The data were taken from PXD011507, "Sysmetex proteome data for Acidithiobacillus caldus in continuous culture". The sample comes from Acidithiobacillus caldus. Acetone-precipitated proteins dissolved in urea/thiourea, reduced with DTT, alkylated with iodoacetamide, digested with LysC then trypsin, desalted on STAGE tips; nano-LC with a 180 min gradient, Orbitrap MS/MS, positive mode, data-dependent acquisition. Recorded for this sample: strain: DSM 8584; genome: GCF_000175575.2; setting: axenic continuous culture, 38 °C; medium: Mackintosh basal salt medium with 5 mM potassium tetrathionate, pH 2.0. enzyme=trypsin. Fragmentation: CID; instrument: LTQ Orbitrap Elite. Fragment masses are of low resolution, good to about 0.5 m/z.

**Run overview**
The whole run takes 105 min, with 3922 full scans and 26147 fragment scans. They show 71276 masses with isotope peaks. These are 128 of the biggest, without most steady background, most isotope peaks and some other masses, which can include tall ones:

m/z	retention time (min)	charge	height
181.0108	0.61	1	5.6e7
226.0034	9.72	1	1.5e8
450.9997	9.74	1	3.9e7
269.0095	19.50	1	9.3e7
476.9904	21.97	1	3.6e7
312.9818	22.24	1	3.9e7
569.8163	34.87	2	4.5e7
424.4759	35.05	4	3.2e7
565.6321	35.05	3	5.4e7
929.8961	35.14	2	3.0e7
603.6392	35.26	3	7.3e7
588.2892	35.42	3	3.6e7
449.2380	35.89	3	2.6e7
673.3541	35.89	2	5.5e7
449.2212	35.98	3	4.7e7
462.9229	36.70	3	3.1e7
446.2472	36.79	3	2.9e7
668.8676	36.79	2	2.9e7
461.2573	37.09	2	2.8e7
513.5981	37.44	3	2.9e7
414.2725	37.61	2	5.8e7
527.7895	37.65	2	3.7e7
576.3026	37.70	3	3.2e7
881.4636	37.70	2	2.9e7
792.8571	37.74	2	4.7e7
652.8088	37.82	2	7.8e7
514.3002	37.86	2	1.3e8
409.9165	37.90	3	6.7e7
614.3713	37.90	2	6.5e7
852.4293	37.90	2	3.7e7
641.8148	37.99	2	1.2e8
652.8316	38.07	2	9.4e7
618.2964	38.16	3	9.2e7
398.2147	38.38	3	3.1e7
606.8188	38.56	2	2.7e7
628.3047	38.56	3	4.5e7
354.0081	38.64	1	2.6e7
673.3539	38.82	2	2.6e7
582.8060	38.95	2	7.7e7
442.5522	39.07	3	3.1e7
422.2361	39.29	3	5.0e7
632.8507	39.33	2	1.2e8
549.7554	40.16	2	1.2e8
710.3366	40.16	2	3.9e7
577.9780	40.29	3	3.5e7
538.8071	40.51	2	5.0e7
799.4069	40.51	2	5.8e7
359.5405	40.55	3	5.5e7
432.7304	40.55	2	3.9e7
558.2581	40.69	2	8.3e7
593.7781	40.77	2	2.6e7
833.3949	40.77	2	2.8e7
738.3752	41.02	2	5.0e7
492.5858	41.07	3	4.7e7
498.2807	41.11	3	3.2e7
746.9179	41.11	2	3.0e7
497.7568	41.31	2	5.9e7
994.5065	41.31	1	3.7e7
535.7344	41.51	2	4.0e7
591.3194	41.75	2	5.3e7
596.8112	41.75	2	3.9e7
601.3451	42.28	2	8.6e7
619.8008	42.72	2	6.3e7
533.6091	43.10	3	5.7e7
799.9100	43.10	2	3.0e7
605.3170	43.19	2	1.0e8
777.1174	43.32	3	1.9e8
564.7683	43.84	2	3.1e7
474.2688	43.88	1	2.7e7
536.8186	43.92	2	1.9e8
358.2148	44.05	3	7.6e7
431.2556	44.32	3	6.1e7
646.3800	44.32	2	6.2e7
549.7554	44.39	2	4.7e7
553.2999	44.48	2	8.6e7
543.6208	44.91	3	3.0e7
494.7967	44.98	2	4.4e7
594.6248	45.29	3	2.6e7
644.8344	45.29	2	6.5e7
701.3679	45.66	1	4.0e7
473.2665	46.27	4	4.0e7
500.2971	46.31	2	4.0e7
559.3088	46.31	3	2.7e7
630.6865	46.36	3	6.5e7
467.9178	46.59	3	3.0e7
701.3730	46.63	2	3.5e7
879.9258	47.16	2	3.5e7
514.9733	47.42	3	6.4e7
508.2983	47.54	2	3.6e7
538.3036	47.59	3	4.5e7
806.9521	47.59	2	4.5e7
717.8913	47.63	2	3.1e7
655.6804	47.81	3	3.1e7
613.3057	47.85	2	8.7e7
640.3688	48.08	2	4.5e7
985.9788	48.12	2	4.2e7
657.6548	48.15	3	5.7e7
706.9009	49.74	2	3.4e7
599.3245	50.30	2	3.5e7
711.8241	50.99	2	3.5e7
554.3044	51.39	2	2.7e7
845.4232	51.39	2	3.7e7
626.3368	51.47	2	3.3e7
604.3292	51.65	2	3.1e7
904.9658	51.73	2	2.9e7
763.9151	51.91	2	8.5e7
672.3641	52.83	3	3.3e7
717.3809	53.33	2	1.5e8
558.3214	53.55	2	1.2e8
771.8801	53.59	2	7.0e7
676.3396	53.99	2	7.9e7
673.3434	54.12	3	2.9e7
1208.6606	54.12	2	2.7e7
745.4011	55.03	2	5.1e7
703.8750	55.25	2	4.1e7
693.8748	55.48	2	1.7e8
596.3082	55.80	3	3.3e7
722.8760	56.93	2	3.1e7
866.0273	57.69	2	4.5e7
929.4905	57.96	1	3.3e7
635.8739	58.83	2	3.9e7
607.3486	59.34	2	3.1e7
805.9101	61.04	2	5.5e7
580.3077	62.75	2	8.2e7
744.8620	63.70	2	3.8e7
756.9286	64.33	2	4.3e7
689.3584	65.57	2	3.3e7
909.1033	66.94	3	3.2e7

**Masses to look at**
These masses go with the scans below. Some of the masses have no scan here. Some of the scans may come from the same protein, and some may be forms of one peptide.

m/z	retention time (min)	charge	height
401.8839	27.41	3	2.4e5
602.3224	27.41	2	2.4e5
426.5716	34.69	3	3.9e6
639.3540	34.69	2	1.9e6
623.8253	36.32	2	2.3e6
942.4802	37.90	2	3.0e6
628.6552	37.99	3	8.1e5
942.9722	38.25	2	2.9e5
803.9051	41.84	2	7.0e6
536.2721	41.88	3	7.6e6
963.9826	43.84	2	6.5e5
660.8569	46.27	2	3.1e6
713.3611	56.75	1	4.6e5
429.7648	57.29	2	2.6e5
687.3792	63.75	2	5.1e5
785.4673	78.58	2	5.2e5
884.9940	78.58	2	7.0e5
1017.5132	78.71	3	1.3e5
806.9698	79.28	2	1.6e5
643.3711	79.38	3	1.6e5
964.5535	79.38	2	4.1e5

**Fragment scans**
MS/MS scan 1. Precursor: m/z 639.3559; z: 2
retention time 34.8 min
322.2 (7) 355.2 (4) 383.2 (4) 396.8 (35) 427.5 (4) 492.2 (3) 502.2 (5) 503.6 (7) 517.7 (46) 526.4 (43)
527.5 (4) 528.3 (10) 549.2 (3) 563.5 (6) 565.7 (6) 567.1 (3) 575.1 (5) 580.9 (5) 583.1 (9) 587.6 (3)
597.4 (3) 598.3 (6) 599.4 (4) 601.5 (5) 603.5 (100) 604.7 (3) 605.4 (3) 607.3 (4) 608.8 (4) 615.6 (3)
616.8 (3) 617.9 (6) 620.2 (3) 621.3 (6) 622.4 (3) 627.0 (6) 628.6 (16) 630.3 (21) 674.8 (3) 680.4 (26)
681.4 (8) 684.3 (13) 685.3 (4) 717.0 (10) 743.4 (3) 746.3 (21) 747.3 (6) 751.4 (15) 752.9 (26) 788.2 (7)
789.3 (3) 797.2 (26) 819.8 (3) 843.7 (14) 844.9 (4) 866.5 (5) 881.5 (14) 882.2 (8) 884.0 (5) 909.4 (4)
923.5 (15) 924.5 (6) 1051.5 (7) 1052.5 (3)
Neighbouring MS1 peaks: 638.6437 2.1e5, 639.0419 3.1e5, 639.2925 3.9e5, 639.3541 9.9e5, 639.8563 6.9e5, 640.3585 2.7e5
Peptide candidates: {"LIQGDAPSLHAR": 0.99}
Protein: Uncharacterized protein (BAE27_08040, A0A1E7YMT1)
What each peak is:
355.2	b3+
383.2	y3+
526.4	y10++
583.1	y11++ or y5+
598.3	b6+
630.3	p-H2O++
680.4	y6+
681.4	y6+ isotope
751.4	y7+
866.5	y8+
923.5	y9+
924.5	y9+ isotope
1051.5	y10+
1052.5	y10+ isotope

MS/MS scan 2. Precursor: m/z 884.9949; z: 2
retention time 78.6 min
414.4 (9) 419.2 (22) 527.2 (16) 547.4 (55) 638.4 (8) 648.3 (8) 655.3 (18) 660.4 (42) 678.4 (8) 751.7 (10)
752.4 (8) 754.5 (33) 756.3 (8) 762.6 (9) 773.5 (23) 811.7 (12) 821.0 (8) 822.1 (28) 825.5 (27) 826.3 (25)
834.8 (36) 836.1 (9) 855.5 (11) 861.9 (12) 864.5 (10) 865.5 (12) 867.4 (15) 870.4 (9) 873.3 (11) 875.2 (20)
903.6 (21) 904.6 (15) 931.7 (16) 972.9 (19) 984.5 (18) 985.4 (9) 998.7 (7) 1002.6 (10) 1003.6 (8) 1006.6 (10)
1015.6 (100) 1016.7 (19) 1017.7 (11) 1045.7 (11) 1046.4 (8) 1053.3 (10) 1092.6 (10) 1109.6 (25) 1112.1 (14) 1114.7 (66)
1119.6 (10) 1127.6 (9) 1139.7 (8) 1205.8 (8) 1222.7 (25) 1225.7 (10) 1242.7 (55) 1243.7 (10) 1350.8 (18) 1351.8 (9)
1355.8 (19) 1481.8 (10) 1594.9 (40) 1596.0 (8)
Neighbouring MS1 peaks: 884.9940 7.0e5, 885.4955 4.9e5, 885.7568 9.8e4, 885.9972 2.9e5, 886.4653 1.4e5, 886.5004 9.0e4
Peptide candidates: {"VGDAALQVQNLLQMLR": 0.99}
Protein: Uncharacterized protein (BAE27_08040, A0A1E7YMT1)
What each peak is:
414.4	b5+
419.2	y3+
527.2	b6+
547.4	y4+
638.4	b7-NH3+
655.3	b7+
660.4	y5+
678.4	y11++
754.5	b8+
773.5	y6+
864.5	b9-H2O+
865.5	b9-NH3+
998.7	y8-NH3+
1015.6	y8+
1016.7	y8+ isotope
1092.6	b11-NH3+
1109.6	b11+
1114.7	y9+
1222.7	b12+
1225.7	y10-NH3+
1242.7	y10+
1243.7	y10+ isotope
1350.8	b13+
1351.8	b13+ isotope
1355.8	y11+
1481.8	b14+
1594.9	b15+
1596.0	b15+ isotope

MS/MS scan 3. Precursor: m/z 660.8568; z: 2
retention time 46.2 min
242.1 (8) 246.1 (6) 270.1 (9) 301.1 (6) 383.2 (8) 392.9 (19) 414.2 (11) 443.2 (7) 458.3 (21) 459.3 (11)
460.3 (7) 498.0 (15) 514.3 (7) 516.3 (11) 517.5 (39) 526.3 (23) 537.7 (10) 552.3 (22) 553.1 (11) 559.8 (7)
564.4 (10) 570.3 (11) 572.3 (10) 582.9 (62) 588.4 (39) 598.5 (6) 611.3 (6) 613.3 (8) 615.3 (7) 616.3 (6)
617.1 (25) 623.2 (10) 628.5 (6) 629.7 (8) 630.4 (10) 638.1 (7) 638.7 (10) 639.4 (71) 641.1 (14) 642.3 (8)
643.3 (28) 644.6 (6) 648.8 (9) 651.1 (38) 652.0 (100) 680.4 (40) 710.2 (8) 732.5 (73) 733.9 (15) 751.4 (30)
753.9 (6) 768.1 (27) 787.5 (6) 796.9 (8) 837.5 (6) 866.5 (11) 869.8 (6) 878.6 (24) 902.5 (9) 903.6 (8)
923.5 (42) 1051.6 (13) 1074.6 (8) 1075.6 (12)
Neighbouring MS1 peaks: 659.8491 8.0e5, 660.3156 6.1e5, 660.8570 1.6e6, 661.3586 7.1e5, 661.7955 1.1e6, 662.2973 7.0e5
Peptide candidates: {"[Carbamyl]-LIQGDAPSLHAR": 0.40, "anything else": 0.60}
Protein: Uncharacterized protein (BAE27_08040, A0A1E7YMT1), if the peptide is right
What each peak is:
242.1	a2+
246.1	y2+
270.1	b2+
383.2	y3+
526.3	y10++
552.3	b5-H2O+
553.1	b5-H2O+ isotope
570.3	b5+
582.9	y11++
613.3	a6+
652.0	p-H2O++
680.4	y6+
751.4	y7+
866.5	y8+
923.5	y9+
1051.6	y10+
1075.6	b10+

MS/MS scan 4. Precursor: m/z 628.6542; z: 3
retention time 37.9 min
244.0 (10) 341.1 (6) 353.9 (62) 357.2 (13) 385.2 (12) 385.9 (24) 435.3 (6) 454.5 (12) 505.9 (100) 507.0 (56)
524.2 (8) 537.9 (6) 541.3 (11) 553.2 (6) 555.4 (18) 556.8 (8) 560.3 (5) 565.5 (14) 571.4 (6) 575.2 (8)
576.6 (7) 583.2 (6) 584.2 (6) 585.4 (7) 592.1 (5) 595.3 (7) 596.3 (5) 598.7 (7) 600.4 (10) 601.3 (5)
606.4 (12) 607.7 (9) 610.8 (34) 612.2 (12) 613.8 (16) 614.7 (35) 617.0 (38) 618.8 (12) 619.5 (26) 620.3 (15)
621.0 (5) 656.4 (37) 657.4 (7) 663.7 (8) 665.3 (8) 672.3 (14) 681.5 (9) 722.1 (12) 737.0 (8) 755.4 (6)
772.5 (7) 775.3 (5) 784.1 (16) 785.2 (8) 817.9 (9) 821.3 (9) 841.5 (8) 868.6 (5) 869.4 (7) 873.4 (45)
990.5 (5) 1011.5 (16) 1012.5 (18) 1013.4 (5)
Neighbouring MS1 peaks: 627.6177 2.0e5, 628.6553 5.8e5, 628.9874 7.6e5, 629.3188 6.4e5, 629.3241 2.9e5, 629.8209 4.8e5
Peptide candidates: {"ANANAVASSDNNVTPLTPK": 0.90}
Protein: Uncharacterized protein (BAE27_08040, A0A1E7YMT1)
What each peak is:
244.0	y2+
435.3	y8++
524.2	b6-NH3+
541.3	b6+
555.4	y5+
565.5	b12++
595.3	b7-NH3+
612.2	b7+
614.7	b13++
656.4	y6+
657.4	y6+ isotope
665.3	b14++
672.3	y13++
722.1	y14++
755.4	y7+
821.3	b17++

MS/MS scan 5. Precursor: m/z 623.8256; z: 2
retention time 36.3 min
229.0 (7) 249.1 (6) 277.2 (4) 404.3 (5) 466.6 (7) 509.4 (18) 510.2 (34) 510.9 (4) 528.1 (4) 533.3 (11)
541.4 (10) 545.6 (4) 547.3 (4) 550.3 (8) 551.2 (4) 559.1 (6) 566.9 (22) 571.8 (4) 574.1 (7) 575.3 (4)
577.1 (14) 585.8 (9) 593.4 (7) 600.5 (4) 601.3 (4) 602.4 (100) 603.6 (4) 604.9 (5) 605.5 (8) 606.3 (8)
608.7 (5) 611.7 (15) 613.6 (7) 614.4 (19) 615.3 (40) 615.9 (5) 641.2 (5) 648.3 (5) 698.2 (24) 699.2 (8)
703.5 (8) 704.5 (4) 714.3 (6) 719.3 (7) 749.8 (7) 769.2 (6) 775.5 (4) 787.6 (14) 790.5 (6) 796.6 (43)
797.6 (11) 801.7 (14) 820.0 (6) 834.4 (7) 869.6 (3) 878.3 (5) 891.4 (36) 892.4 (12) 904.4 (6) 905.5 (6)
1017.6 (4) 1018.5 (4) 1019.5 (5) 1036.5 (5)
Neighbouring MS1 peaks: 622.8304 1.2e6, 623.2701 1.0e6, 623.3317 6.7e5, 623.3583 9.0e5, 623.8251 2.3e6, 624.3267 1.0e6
Peptide candidates: {"[Carbamyl]-ALKGDADSIASR": 0.85, "anything else": 0.15}
Protein: Uncharacterized protein (BAE27_08040, A0A1E7YMT1)
What each peak is:
510.2	b5-H2O+ or y10++
528.1	b5+
533.3	y5+
566.9	y11++
648.3	y6+
714.3	b7+
719.3	y7+
834.4	y8+
891.4	y9+
892.4	y9+ isotope
1019.5	y10+

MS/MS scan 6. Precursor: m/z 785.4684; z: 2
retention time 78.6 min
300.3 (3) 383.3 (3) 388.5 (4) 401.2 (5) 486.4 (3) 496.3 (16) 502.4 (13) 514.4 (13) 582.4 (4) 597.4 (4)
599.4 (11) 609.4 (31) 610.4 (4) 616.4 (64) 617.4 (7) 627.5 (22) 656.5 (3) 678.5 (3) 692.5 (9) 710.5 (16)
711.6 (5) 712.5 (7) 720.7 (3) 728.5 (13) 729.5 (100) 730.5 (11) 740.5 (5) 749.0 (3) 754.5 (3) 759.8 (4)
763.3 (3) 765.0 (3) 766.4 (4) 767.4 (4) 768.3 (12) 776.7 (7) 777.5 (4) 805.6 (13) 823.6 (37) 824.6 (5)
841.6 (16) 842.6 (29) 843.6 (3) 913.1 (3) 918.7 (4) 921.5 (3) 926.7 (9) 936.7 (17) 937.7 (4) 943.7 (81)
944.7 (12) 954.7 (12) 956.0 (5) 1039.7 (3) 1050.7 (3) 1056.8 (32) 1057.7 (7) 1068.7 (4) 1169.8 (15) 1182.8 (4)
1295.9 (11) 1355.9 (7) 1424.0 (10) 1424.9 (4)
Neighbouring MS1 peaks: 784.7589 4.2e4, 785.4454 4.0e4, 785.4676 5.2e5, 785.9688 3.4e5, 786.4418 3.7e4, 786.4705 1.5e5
Peptide candidates: {"TLGELITILNNLQK": 0.99}
Protein: Uncharacterized protein (BAE27_08040, A0A1E7YMT1)
What each peak is:
383.3	b4-H2O+
388.5	y3+
401.2	b4+
486.4	a5+
496.3	b5-H2O+
502.4	y4+
514.4	b5+
599.4	a6+ or y5-NH3+
609.4	b6-H2O+
610.4	b6-H2O+ isotope
616.4	y5+
617.4	y5+ isotope
627.5	b6+
678.5	y12++
710.5	b7-H2O+
712.5	y6-NH3+
728.5	b7+
729.5	y6+
730.5	y6+ isotope
776.7	p-H2O++
823.6	b8-H2O+
841.6	b8+
842.6	y7+
843.6	y7+ isotope
926.7	y8-NH3+ or a9+
936.7	b9-H2O+
943.7	y8+
944.7	y8+ isotope
954.7	b9+
1039.7	y9-NH3+
1050.7	b10-H2O+
1056.8	y9+
1057.7	y9+ isotope
1068.7	b10+
1169.8	y10+
1182.8	b11+
1295.9	b12+
1355.9	y12+
1424.0	b13+
1424.9	b13+ isotope

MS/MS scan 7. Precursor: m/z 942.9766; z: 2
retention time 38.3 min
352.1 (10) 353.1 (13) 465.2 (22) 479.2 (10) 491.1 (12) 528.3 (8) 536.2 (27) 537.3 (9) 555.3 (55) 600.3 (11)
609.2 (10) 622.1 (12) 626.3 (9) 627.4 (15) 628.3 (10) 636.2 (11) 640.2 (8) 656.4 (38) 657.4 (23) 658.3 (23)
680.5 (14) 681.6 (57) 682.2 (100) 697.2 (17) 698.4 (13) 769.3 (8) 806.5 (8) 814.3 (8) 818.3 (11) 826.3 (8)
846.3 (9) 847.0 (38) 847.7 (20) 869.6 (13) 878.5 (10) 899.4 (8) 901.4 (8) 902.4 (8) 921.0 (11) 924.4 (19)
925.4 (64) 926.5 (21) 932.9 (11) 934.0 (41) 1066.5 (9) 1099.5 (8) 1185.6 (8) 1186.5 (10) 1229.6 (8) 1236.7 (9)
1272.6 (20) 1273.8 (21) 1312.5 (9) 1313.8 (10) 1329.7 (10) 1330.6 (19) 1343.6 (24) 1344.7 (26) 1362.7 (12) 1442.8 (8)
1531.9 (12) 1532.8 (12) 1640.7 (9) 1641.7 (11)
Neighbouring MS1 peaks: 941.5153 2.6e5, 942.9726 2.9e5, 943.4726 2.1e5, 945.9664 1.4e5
Peptide candidates: {"AN[Deamidated]ANAVASSDNNVTPLTPK": 0.65, "ANAN[Deamidated]AVASSDNNVTPLTPK": 0.15, "ANANAVASSDN[Deamidated]NVTPLTPK": 0.15}
These differ only in where the modification sits.
Protein: Uncharacterized protein (BAE27_08040, A0A1E7YMT1)
What each peak is for the first candidate:
555.3	y5+
656.4	y6+
682.2	b8-H2O+
769.3	b9-H2O+
814.3	y16++
869.6	y8+
934.0	p-H2O++
1185.6	y11+
1229.6	b13+
1272.6	y12+
1312.5	b14-H2O+
1330.6	b14+
1343.6	y13+
1442.8	y14+
1641.7	b17+

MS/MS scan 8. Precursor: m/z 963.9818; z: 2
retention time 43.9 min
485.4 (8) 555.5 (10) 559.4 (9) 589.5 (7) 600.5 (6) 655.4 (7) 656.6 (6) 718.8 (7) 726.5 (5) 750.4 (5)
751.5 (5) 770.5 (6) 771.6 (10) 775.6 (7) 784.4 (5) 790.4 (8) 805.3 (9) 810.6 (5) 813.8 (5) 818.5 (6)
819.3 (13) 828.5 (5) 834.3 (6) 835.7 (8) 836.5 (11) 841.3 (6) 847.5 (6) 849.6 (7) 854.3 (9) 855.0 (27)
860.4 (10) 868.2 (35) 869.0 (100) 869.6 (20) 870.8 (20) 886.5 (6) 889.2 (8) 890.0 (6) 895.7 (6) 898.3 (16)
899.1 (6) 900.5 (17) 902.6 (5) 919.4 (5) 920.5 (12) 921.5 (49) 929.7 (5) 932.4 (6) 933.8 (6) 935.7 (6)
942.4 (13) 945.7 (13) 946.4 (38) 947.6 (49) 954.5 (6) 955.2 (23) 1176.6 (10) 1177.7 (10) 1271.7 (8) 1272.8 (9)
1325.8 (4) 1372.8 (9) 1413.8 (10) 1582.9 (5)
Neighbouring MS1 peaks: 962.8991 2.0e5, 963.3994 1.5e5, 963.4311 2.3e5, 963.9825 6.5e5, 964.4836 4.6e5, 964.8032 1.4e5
Peptide candidates: no confident match

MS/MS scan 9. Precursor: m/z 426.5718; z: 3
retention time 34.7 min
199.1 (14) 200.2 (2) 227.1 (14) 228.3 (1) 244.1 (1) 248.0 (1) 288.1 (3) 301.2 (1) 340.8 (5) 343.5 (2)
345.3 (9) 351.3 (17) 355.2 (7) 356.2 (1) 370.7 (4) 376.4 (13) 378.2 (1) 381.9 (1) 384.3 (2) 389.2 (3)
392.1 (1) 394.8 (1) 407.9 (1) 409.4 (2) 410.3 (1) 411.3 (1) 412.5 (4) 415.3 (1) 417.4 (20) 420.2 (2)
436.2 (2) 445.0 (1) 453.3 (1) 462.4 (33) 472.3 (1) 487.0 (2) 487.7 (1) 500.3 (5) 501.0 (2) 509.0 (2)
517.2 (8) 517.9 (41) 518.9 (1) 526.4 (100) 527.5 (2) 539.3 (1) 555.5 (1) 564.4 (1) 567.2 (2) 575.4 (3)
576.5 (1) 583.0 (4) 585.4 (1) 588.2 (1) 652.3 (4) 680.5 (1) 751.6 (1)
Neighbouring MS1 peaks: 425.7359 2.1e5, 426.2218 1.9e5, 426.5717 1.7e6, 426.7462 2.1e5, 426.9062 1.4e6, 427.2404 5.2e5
Peptide candidates: {"LIQGDAPSLHAR": 0.99}
Protein: Uncharacterized protein (BAE27_08040, A0A1E7YMT1)
What each peak is:
199.1	a2+
227.1	b2+
340.8	y6++
345.3	y10-H2O+++
351.3	y10+++
355.2	b3+
356.2	b3+ isotope
376.4	y7++
389.2	y11+++
462.4	y9++
517.2	b10++ or y10-H2O++
526.4	y10++
583.0	y11++

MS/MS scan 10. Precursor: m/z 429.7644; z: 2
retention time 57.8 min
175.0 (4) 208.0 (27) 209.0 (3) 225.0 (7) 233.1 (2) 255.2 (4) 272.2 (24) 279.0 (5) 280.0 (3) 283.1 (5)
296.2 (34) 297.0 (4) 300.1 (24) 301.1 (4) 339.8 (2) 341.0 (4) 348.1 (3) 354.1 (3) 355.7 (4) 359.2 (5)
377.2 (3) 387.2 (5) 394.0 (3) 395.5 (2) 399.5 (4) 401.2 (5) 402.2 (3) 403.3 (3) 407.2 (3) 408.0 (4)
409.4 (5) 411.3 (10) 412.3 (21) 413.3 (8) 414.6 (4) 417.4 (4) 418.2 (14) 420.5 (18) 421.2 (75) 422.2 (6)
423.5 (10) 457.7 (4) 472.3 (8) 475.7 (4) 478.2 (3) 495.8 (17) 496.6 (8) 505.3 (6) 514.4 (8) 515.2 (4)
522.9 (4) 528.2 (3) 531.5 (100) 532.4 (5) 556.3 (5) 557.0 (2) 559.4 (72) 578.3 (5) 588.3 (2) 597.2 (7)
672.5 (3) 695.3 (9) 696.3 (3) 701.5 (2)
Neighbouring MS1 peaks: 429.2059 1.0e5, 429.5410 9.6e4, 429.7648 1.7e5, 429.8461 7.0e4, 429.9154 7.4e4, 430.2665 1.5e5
Peptide candidates: {"WLSIALR": 0.70, "anything else": 0.30}
Protein: Uncharacterized protein (BAE27_08040, A0A1E7YMT1), if the peptide is right
What each peak is:
175.0	y1+
272.2	a2+
300.1	b2+
387.2	b3+
421.2	p-H2O++
559.4	y5+
672.5	y6+

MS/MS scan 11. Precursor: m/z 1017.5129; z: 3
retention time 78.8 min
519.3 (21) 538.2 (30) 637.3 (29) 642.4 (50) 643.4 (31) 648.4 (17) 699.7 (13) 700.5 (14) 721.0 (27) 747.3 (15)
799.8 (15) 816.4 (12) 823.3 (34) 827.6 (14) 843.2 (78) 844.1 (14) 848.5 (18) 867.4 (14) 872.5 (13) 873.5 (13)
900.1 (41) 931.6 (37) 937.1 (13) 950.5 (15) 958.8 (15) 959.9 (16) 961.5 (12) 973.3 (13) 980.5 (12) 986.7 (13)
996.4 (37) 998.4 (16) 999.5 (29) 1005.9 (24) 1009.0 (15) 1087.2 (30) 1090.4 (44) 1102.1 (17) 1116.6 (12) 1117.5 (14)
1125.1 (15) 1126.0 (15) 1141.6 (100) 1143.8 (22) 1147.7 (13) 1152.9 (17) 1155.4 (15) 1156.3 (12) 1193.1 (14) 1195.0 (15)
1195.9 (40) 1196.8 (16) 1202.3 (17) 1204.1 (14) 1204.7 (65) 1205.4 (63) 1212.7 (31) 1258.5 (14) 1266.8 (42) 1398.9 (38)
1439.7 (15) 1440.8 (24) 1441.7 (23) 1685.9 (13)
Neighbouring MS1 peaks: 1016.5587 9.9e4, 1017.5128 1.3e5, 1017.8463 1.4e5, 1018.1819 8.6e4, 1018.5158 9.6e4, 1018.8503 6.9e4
Peptide candidates: {"YQPQLDALRETVESLQSMLTVEGGTER": 0.90}
Protein: Uncharacterized protein (BAE27_08040, A0A1E7YMT1)
What each peak is:
519.3	y5+
648.4	y6+
747.3	y7+
816.4	b7+
848.5	y8+
872.5	b15++
961.5	y9+
1102.1	b19++
1143.8	b20-H2O++
1152.9	b20++
1193.1	b21-H2O++
1202.3	b21++ or y22-H2O++
1266.8	b22++

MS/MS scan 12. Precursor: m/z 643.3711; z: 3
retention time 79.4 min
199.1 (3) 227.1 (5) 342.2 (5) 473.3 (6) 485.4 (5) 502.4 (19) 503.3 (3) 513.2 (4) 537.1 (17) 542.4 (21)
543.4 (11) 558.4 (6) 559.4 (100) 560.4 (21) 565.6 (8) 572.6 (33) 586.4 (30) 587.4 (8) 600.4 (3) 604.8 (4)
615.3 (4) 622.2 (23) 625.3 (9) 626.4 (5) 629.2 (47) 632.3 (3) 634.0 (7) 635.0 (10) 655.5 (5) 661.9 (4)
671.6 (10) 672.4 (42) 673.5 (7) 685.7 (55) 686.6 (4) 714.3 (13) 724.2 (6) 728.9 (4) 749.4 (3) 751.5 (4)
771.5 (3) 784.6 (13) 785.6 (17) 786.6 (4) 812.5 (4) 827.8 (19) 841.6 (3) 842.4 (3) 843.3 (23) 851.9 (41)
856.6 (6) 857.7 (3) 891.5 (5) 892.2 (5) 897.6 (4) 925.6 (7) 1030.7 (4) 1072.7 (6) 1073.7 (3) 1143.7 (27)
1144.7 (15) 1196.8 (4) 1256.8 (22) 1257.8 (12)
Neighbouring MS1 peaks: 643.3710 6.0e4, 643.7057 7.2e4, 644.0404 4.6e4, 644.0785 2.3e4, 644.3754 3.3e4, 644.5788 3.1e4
Peptide candidates: {"LLDMLPELFALLGNLQK": 0.99}
Protein: Uncharacterized protein (BAE27_08040, A0A1E7YMT1)
What each peak is:
227.1	b2+
342.2	b3+
473.3	b4+
485.4	y4-NH3+
502.4	y4+
503.3	y4+ isotope
537.1	b9++
542.4	y5-NH3+
559.4	y5+
560.4	y5+ isotope
572.6	b10++
586.4	b5+
587.4	b5+ isotope
629.2	b11++
672.4	y6+
673.5	y6+ isotope
685.7	b12++
714.3	b13++
784.6	a7+
785.6	y7+
786.6	y7+ isotope
812.5	b7+
827.8	b15++
851.9	y15++
856.6	y8+
857.7	y8+ isotope
925.6	b8+
1072.7	b9+
1073.7	b9+ isotope
1143.7	b10+
1144.7	b10+ isotope
1256.8	b11+
1257.8	b11+ isotope

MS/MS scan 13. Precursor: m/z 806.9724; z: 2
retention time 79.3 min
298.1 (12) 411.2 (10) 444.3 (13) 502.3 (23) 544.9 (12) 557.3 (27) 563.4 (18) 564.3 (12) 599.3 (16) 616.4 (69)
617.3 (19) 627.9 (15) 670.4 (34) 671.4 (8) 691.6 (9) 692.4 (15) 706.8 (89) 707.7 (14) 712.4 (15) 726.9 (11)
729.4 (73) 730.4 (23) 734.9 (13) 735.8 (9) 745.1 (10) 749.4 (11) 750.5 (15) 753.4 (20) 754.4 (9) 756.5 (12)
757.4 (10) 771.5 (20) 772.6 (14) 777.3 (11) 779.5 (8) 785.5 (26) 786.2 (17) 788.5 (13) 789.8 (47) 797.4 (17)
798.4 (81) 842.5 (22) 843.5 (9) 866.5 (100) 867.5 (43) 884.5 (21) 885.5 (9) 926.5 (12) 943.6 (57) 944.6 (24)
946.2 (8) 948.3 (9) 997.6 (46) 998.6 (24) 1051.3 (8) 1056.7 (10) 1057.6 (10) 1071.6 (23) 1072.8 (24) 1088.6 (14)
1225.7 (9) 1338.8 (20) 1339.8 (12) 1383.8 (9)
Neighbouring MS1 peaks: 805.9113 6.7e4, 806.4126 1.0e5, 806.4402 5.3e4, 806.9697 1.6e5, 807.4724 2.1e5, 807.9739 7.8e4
Relative to scan 6, this peptide measures about 43.01 Da heavier. Recurring here: that scan's y4+, y5+, y6+, y7+, y8+ and y9+. Shifted by that mass: scan 6's b4+ to 444.3, b5+ to 557.3, b6+ to 670.4, b7+ to 771.5, b8+ to 884.5.
Peptide candidates: {"[Carbamyl]-TLGELITILNNLQK": 0.90}
Protein: Uncharacterized protein (BAE27_08040, A0A1E7YMT1)
What each peak is:
444.3	b4+
502.3	y4+
557.3	b5+
599.3	y5-NH3+
616.4	y5+
617.3	y5+ isotope
670.4	b6+
671.4	b6+ isotope
712.4	y6-NH3+
729.4	y6+
730.4	y6+ isotope
734.9	y13++
753.4	b7-H2O+
754.4	b7-H2O+ isotope
771.5	b7+
798.4	p-H2O++
842.5	y7+
843.5	y7+ isotope
866.5	b8-H2O+
867.5	b8-H2O+ isotope
884.5	b8+
885.5	b8+ isotope
926.5	y8-NH3+
943.6	y8+
944.6	y8+ isotope
997.6	b9+
998.6	b9+ isotope
1056.7	y9+
1225.7	b11+
1338.8	b12+
1339.8	b12+ isotope

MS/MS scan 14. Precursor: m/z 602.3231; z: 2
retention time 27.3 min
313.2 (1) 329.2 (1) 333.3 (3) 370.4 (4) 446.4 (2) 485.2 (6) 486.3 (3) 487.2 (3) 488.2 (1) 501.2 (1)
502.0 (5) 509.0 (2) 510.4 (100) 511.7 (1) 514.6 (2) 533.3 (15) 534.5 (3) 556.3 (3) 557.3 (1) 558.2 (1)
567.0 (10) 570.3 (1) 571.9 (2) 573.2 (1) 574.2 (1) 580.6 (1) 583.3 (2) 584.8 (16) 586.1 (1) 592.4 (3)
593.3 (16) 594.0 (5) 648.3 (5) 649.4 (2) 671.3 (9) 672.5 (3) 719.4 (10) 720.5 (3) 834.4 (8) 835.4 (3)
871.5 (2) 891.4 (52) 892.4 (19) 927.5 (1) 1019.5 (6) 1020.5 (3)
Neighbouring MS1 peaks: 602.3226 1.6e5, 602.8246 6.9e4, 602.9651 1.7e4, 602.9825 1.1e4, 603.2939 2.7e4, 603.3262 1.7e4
Compared with scan 5, this peptide measures about 43.01 Da lighter. Shared peaks include that scan's y5+, y6+, y7+, y8+, y9+, y10+ and y11++. Shifted by that mass: scan 5's b5+ to 485.2, b7+ to 671.3.
Peptide candidates: {"ALKGDADSIASR": 0.99}
Protein: Uncharacterized protein (BAE27_08040, A0A1E7YMT1)
What each peak is:
333.3	y3+
485.2	b5+
486.3	b5+ isotope
510.4	y10++
533.3	y5+
534.5	y5+ isotope
556.3	b6+
557.3	b6+ isotope
567.0	y11++
593.3	p-H2O++
648.3	y6+
649.4	y6+ isotope
671.3	b7+
672.5	b7+ isotope
719.4	y7+
720.5	y7+ isotope
834.4	y8+
835.4	y8+ isotope
871.5	b9+
891.4	y9+
892.4	y9+ isotope
1019.5	y10+
1020.5	y10+ isotope

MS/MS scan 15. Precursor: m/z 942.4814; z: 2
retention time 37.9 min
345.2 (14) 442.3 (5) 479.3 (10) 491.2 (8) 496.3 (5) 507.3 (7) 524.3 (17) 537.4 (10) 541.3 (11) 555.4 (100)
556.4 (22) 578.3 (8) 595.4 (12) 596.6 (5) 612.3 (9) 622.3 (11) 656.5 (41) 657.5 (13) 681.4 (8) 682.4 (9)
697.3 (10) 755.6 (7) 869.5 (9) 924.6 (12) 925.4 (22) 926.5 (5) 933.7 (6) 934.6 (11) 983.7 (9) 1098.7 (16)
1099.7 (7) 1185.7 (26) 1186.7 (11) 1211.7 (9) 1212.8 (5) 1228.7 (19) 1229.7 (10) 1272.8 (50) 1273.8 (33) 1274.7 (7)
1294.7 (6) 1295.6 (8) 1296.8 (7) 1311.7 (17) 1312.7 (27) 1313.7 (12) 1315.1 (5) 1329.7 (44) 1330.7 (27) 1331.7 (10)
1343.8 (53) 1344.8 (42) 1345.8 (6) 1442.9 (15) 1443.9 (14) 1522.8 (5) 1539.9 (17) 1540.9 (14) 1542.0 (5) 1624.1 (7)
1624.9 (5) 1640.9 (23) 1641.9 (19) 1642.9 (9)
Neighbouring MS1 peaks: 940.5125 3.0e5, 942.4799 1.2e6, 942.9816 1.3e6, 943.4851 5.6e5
The same neutral mass as scan 4, in a different charge state and at about the same time. The peaks in common include scan 4's b6+, b7+, y5+, y6+ and y7+.
Peptide candidates: {"ANANAVASSDNNVTPLTPK": 0.99}
Protein: Uncharacterized protein (BAE27_08040, A0A1E7YMT1)
What each peak is:
345.2	y3+
442.3	b5+
524.3	b6-NH3+
537.4	y5-H2O+
541.3	b6+
555.4	y5+
556.4	y5+ isotope
595.4	b7-NH3+
612.3	b7+
656.5	y6+
657.5	y6+ isotope
681.4	b8-H2O+
682.4	b8-NH3+
755.6	y7+
869.5	y8+
933.7	p-H2O++
983.7	y9+
1098.7	y10+
1099.7	y10+ isotope
1185.7	y11+
1186.7	y11+ isotope
1211.7	b13-NH3+
1212.8	b13-NH3+ isotope
1228.7	b13+
1229.7	b13+ isotope
1272.8	y12+
1273.8	y12+ isotope
1311.7	b14-H2O+
1312.7	b14-NH3+
1313.7	b14-NH3+ isotope
1329.7	b14+
1330.7	b14+ isotope
1343.8	y13+
1344.8	y13+ isotope
1442.9	y14+
1443.9	y14+ isotope
1522.8	b16-NH3+
1539.9	b16+
1540.9	b16+ isotope
1640.9	b17+
1641.9	b17+ isotope

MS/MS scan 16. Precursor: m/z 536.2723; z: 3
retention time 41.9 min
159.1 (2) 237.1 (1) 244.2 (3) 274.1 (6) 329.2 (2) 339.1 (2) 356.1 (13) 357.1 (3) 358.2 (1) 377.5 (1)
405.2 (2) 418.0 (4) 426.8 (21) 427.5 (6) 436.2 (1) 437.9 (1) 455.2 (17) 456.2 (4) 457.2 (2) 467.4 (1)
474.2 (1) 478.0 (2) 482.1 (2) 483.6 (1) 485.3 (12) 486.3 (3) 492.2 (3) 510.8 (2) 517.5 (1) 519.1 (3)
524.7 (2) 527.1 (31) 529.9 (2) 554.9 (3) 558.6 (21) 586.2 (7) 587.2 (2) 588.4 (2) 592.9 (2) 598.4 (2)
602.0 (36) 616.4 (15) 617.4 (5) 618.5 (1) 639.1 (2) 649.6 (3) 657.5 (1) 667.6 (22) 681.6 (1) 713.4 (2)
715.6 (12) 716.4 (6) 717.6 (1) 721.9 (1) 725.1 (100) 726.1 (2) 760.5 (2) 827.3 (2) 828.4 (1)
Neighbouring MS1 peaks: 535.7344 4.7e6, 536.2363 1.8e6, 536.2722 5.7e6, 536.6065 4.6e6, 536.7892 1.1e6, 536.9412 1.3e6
Peptide candidates: {"SADMSGALATIGSGGRR": 0.99}
Protein: Uncharacterized protein (BAE27_08040, A0A1E7YMT1)
What each peak is:
159.1	b2+
274.1	b3+
485.3	y10-H2O++
492.2	b5+
558.6	y12++
602.0	y13++
667.6	y14++
725.1	y15++

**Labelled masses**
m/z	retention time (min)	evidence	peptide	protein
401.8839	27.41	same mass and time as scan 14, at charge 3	ALKGDADSIASR	Uncharacterized protein (A0A1E7YMT1)
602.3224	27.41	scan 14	ALKGDADSIASR	Uncharacterized protein (A0A1E7YMT1)
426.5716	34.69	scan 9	LIQGDAPSLHAR	Uncharacterized protein (A0A1E7YMT1)
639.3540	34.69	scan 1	LIQGDAPSLHAR	Uncharacterized protein (A0A1E7YMT1)
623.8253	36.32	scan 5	[Carbamyl]-ALKGDADSIASR	Uncharacterized protein (A0A1E7YMT1)
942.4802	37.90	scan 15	ANANAVASSDNNVTPLTPK	Uncharacterized protein (A0A1E7YMT1)
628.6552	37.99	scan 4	ANANAVASSDNNVTPLTPK	Uncharacterized protein (A0A1E7YMT1)
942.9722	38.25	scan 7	AN[Deamidated]ANAVASSDNNVTPLTPK (site uncertain)	Uncharacterized protein (A0A1E7YMT1)
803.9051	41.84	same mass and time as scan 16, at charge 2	SADMSGALATIGSGGRR	Uncharacterized protein (A0A1E7YMT1)
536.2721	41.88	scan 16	SADMSGALATIGSGGRR	Uncharacterized protein (A0A1E7YMT1)
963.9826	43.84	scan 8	unknown	-
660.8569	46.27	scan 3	[Carbamyl]-LIQGDAPSLHAR (only a guess)	Uncharacterized protein (A0A1E7YMT1), if the peptide is right
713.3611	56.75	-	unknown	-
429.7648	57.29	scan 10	WLSIALR (uncertain)	Uncharacterized protein (A0A1E7YMT1), if the peptide is right
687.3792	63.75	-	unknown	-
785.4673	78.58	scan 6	TLGELITILNNLQK	Uncharacterized protein (A0A1E7YMT1)
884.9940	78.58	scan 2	VGDAALQVQNLLQMLR	Uncharacterized protein (A0A1E7YMT1)
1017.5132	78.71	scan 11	YQPQLDALRETVESLQSMLTVEGGTER	Uncharacterized protein (A0A1E7YMT1)
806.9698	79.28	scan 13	[Carbamyl]-TLGELITILNNLQK	Uncharacterized protein (A0A1E7YMT1)
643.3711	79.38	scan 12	LLDMLPELFALLGNLQK	Uncharacterized protein (A0A1E7YMT1)
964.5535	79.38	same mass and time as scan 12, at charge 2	LLDMLPELFALLGNLQK	Uncharacterized protein (A0A1E7YMT1)

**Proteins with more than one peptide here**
- Scans 1, 2, 4, 5, 6, 7, 9, 11, 12, 13, 14, 15 and 16: 8 peptides of Uncharacterized protein (BAE27_08040, A0A1E7YMT1). These scans cover residues 2-20, 28-43, 62-88, 104-117, 201-212, 244-260, 441-452 and 465-481 of its 567 residues. Scans 3 and 10 may belong here too.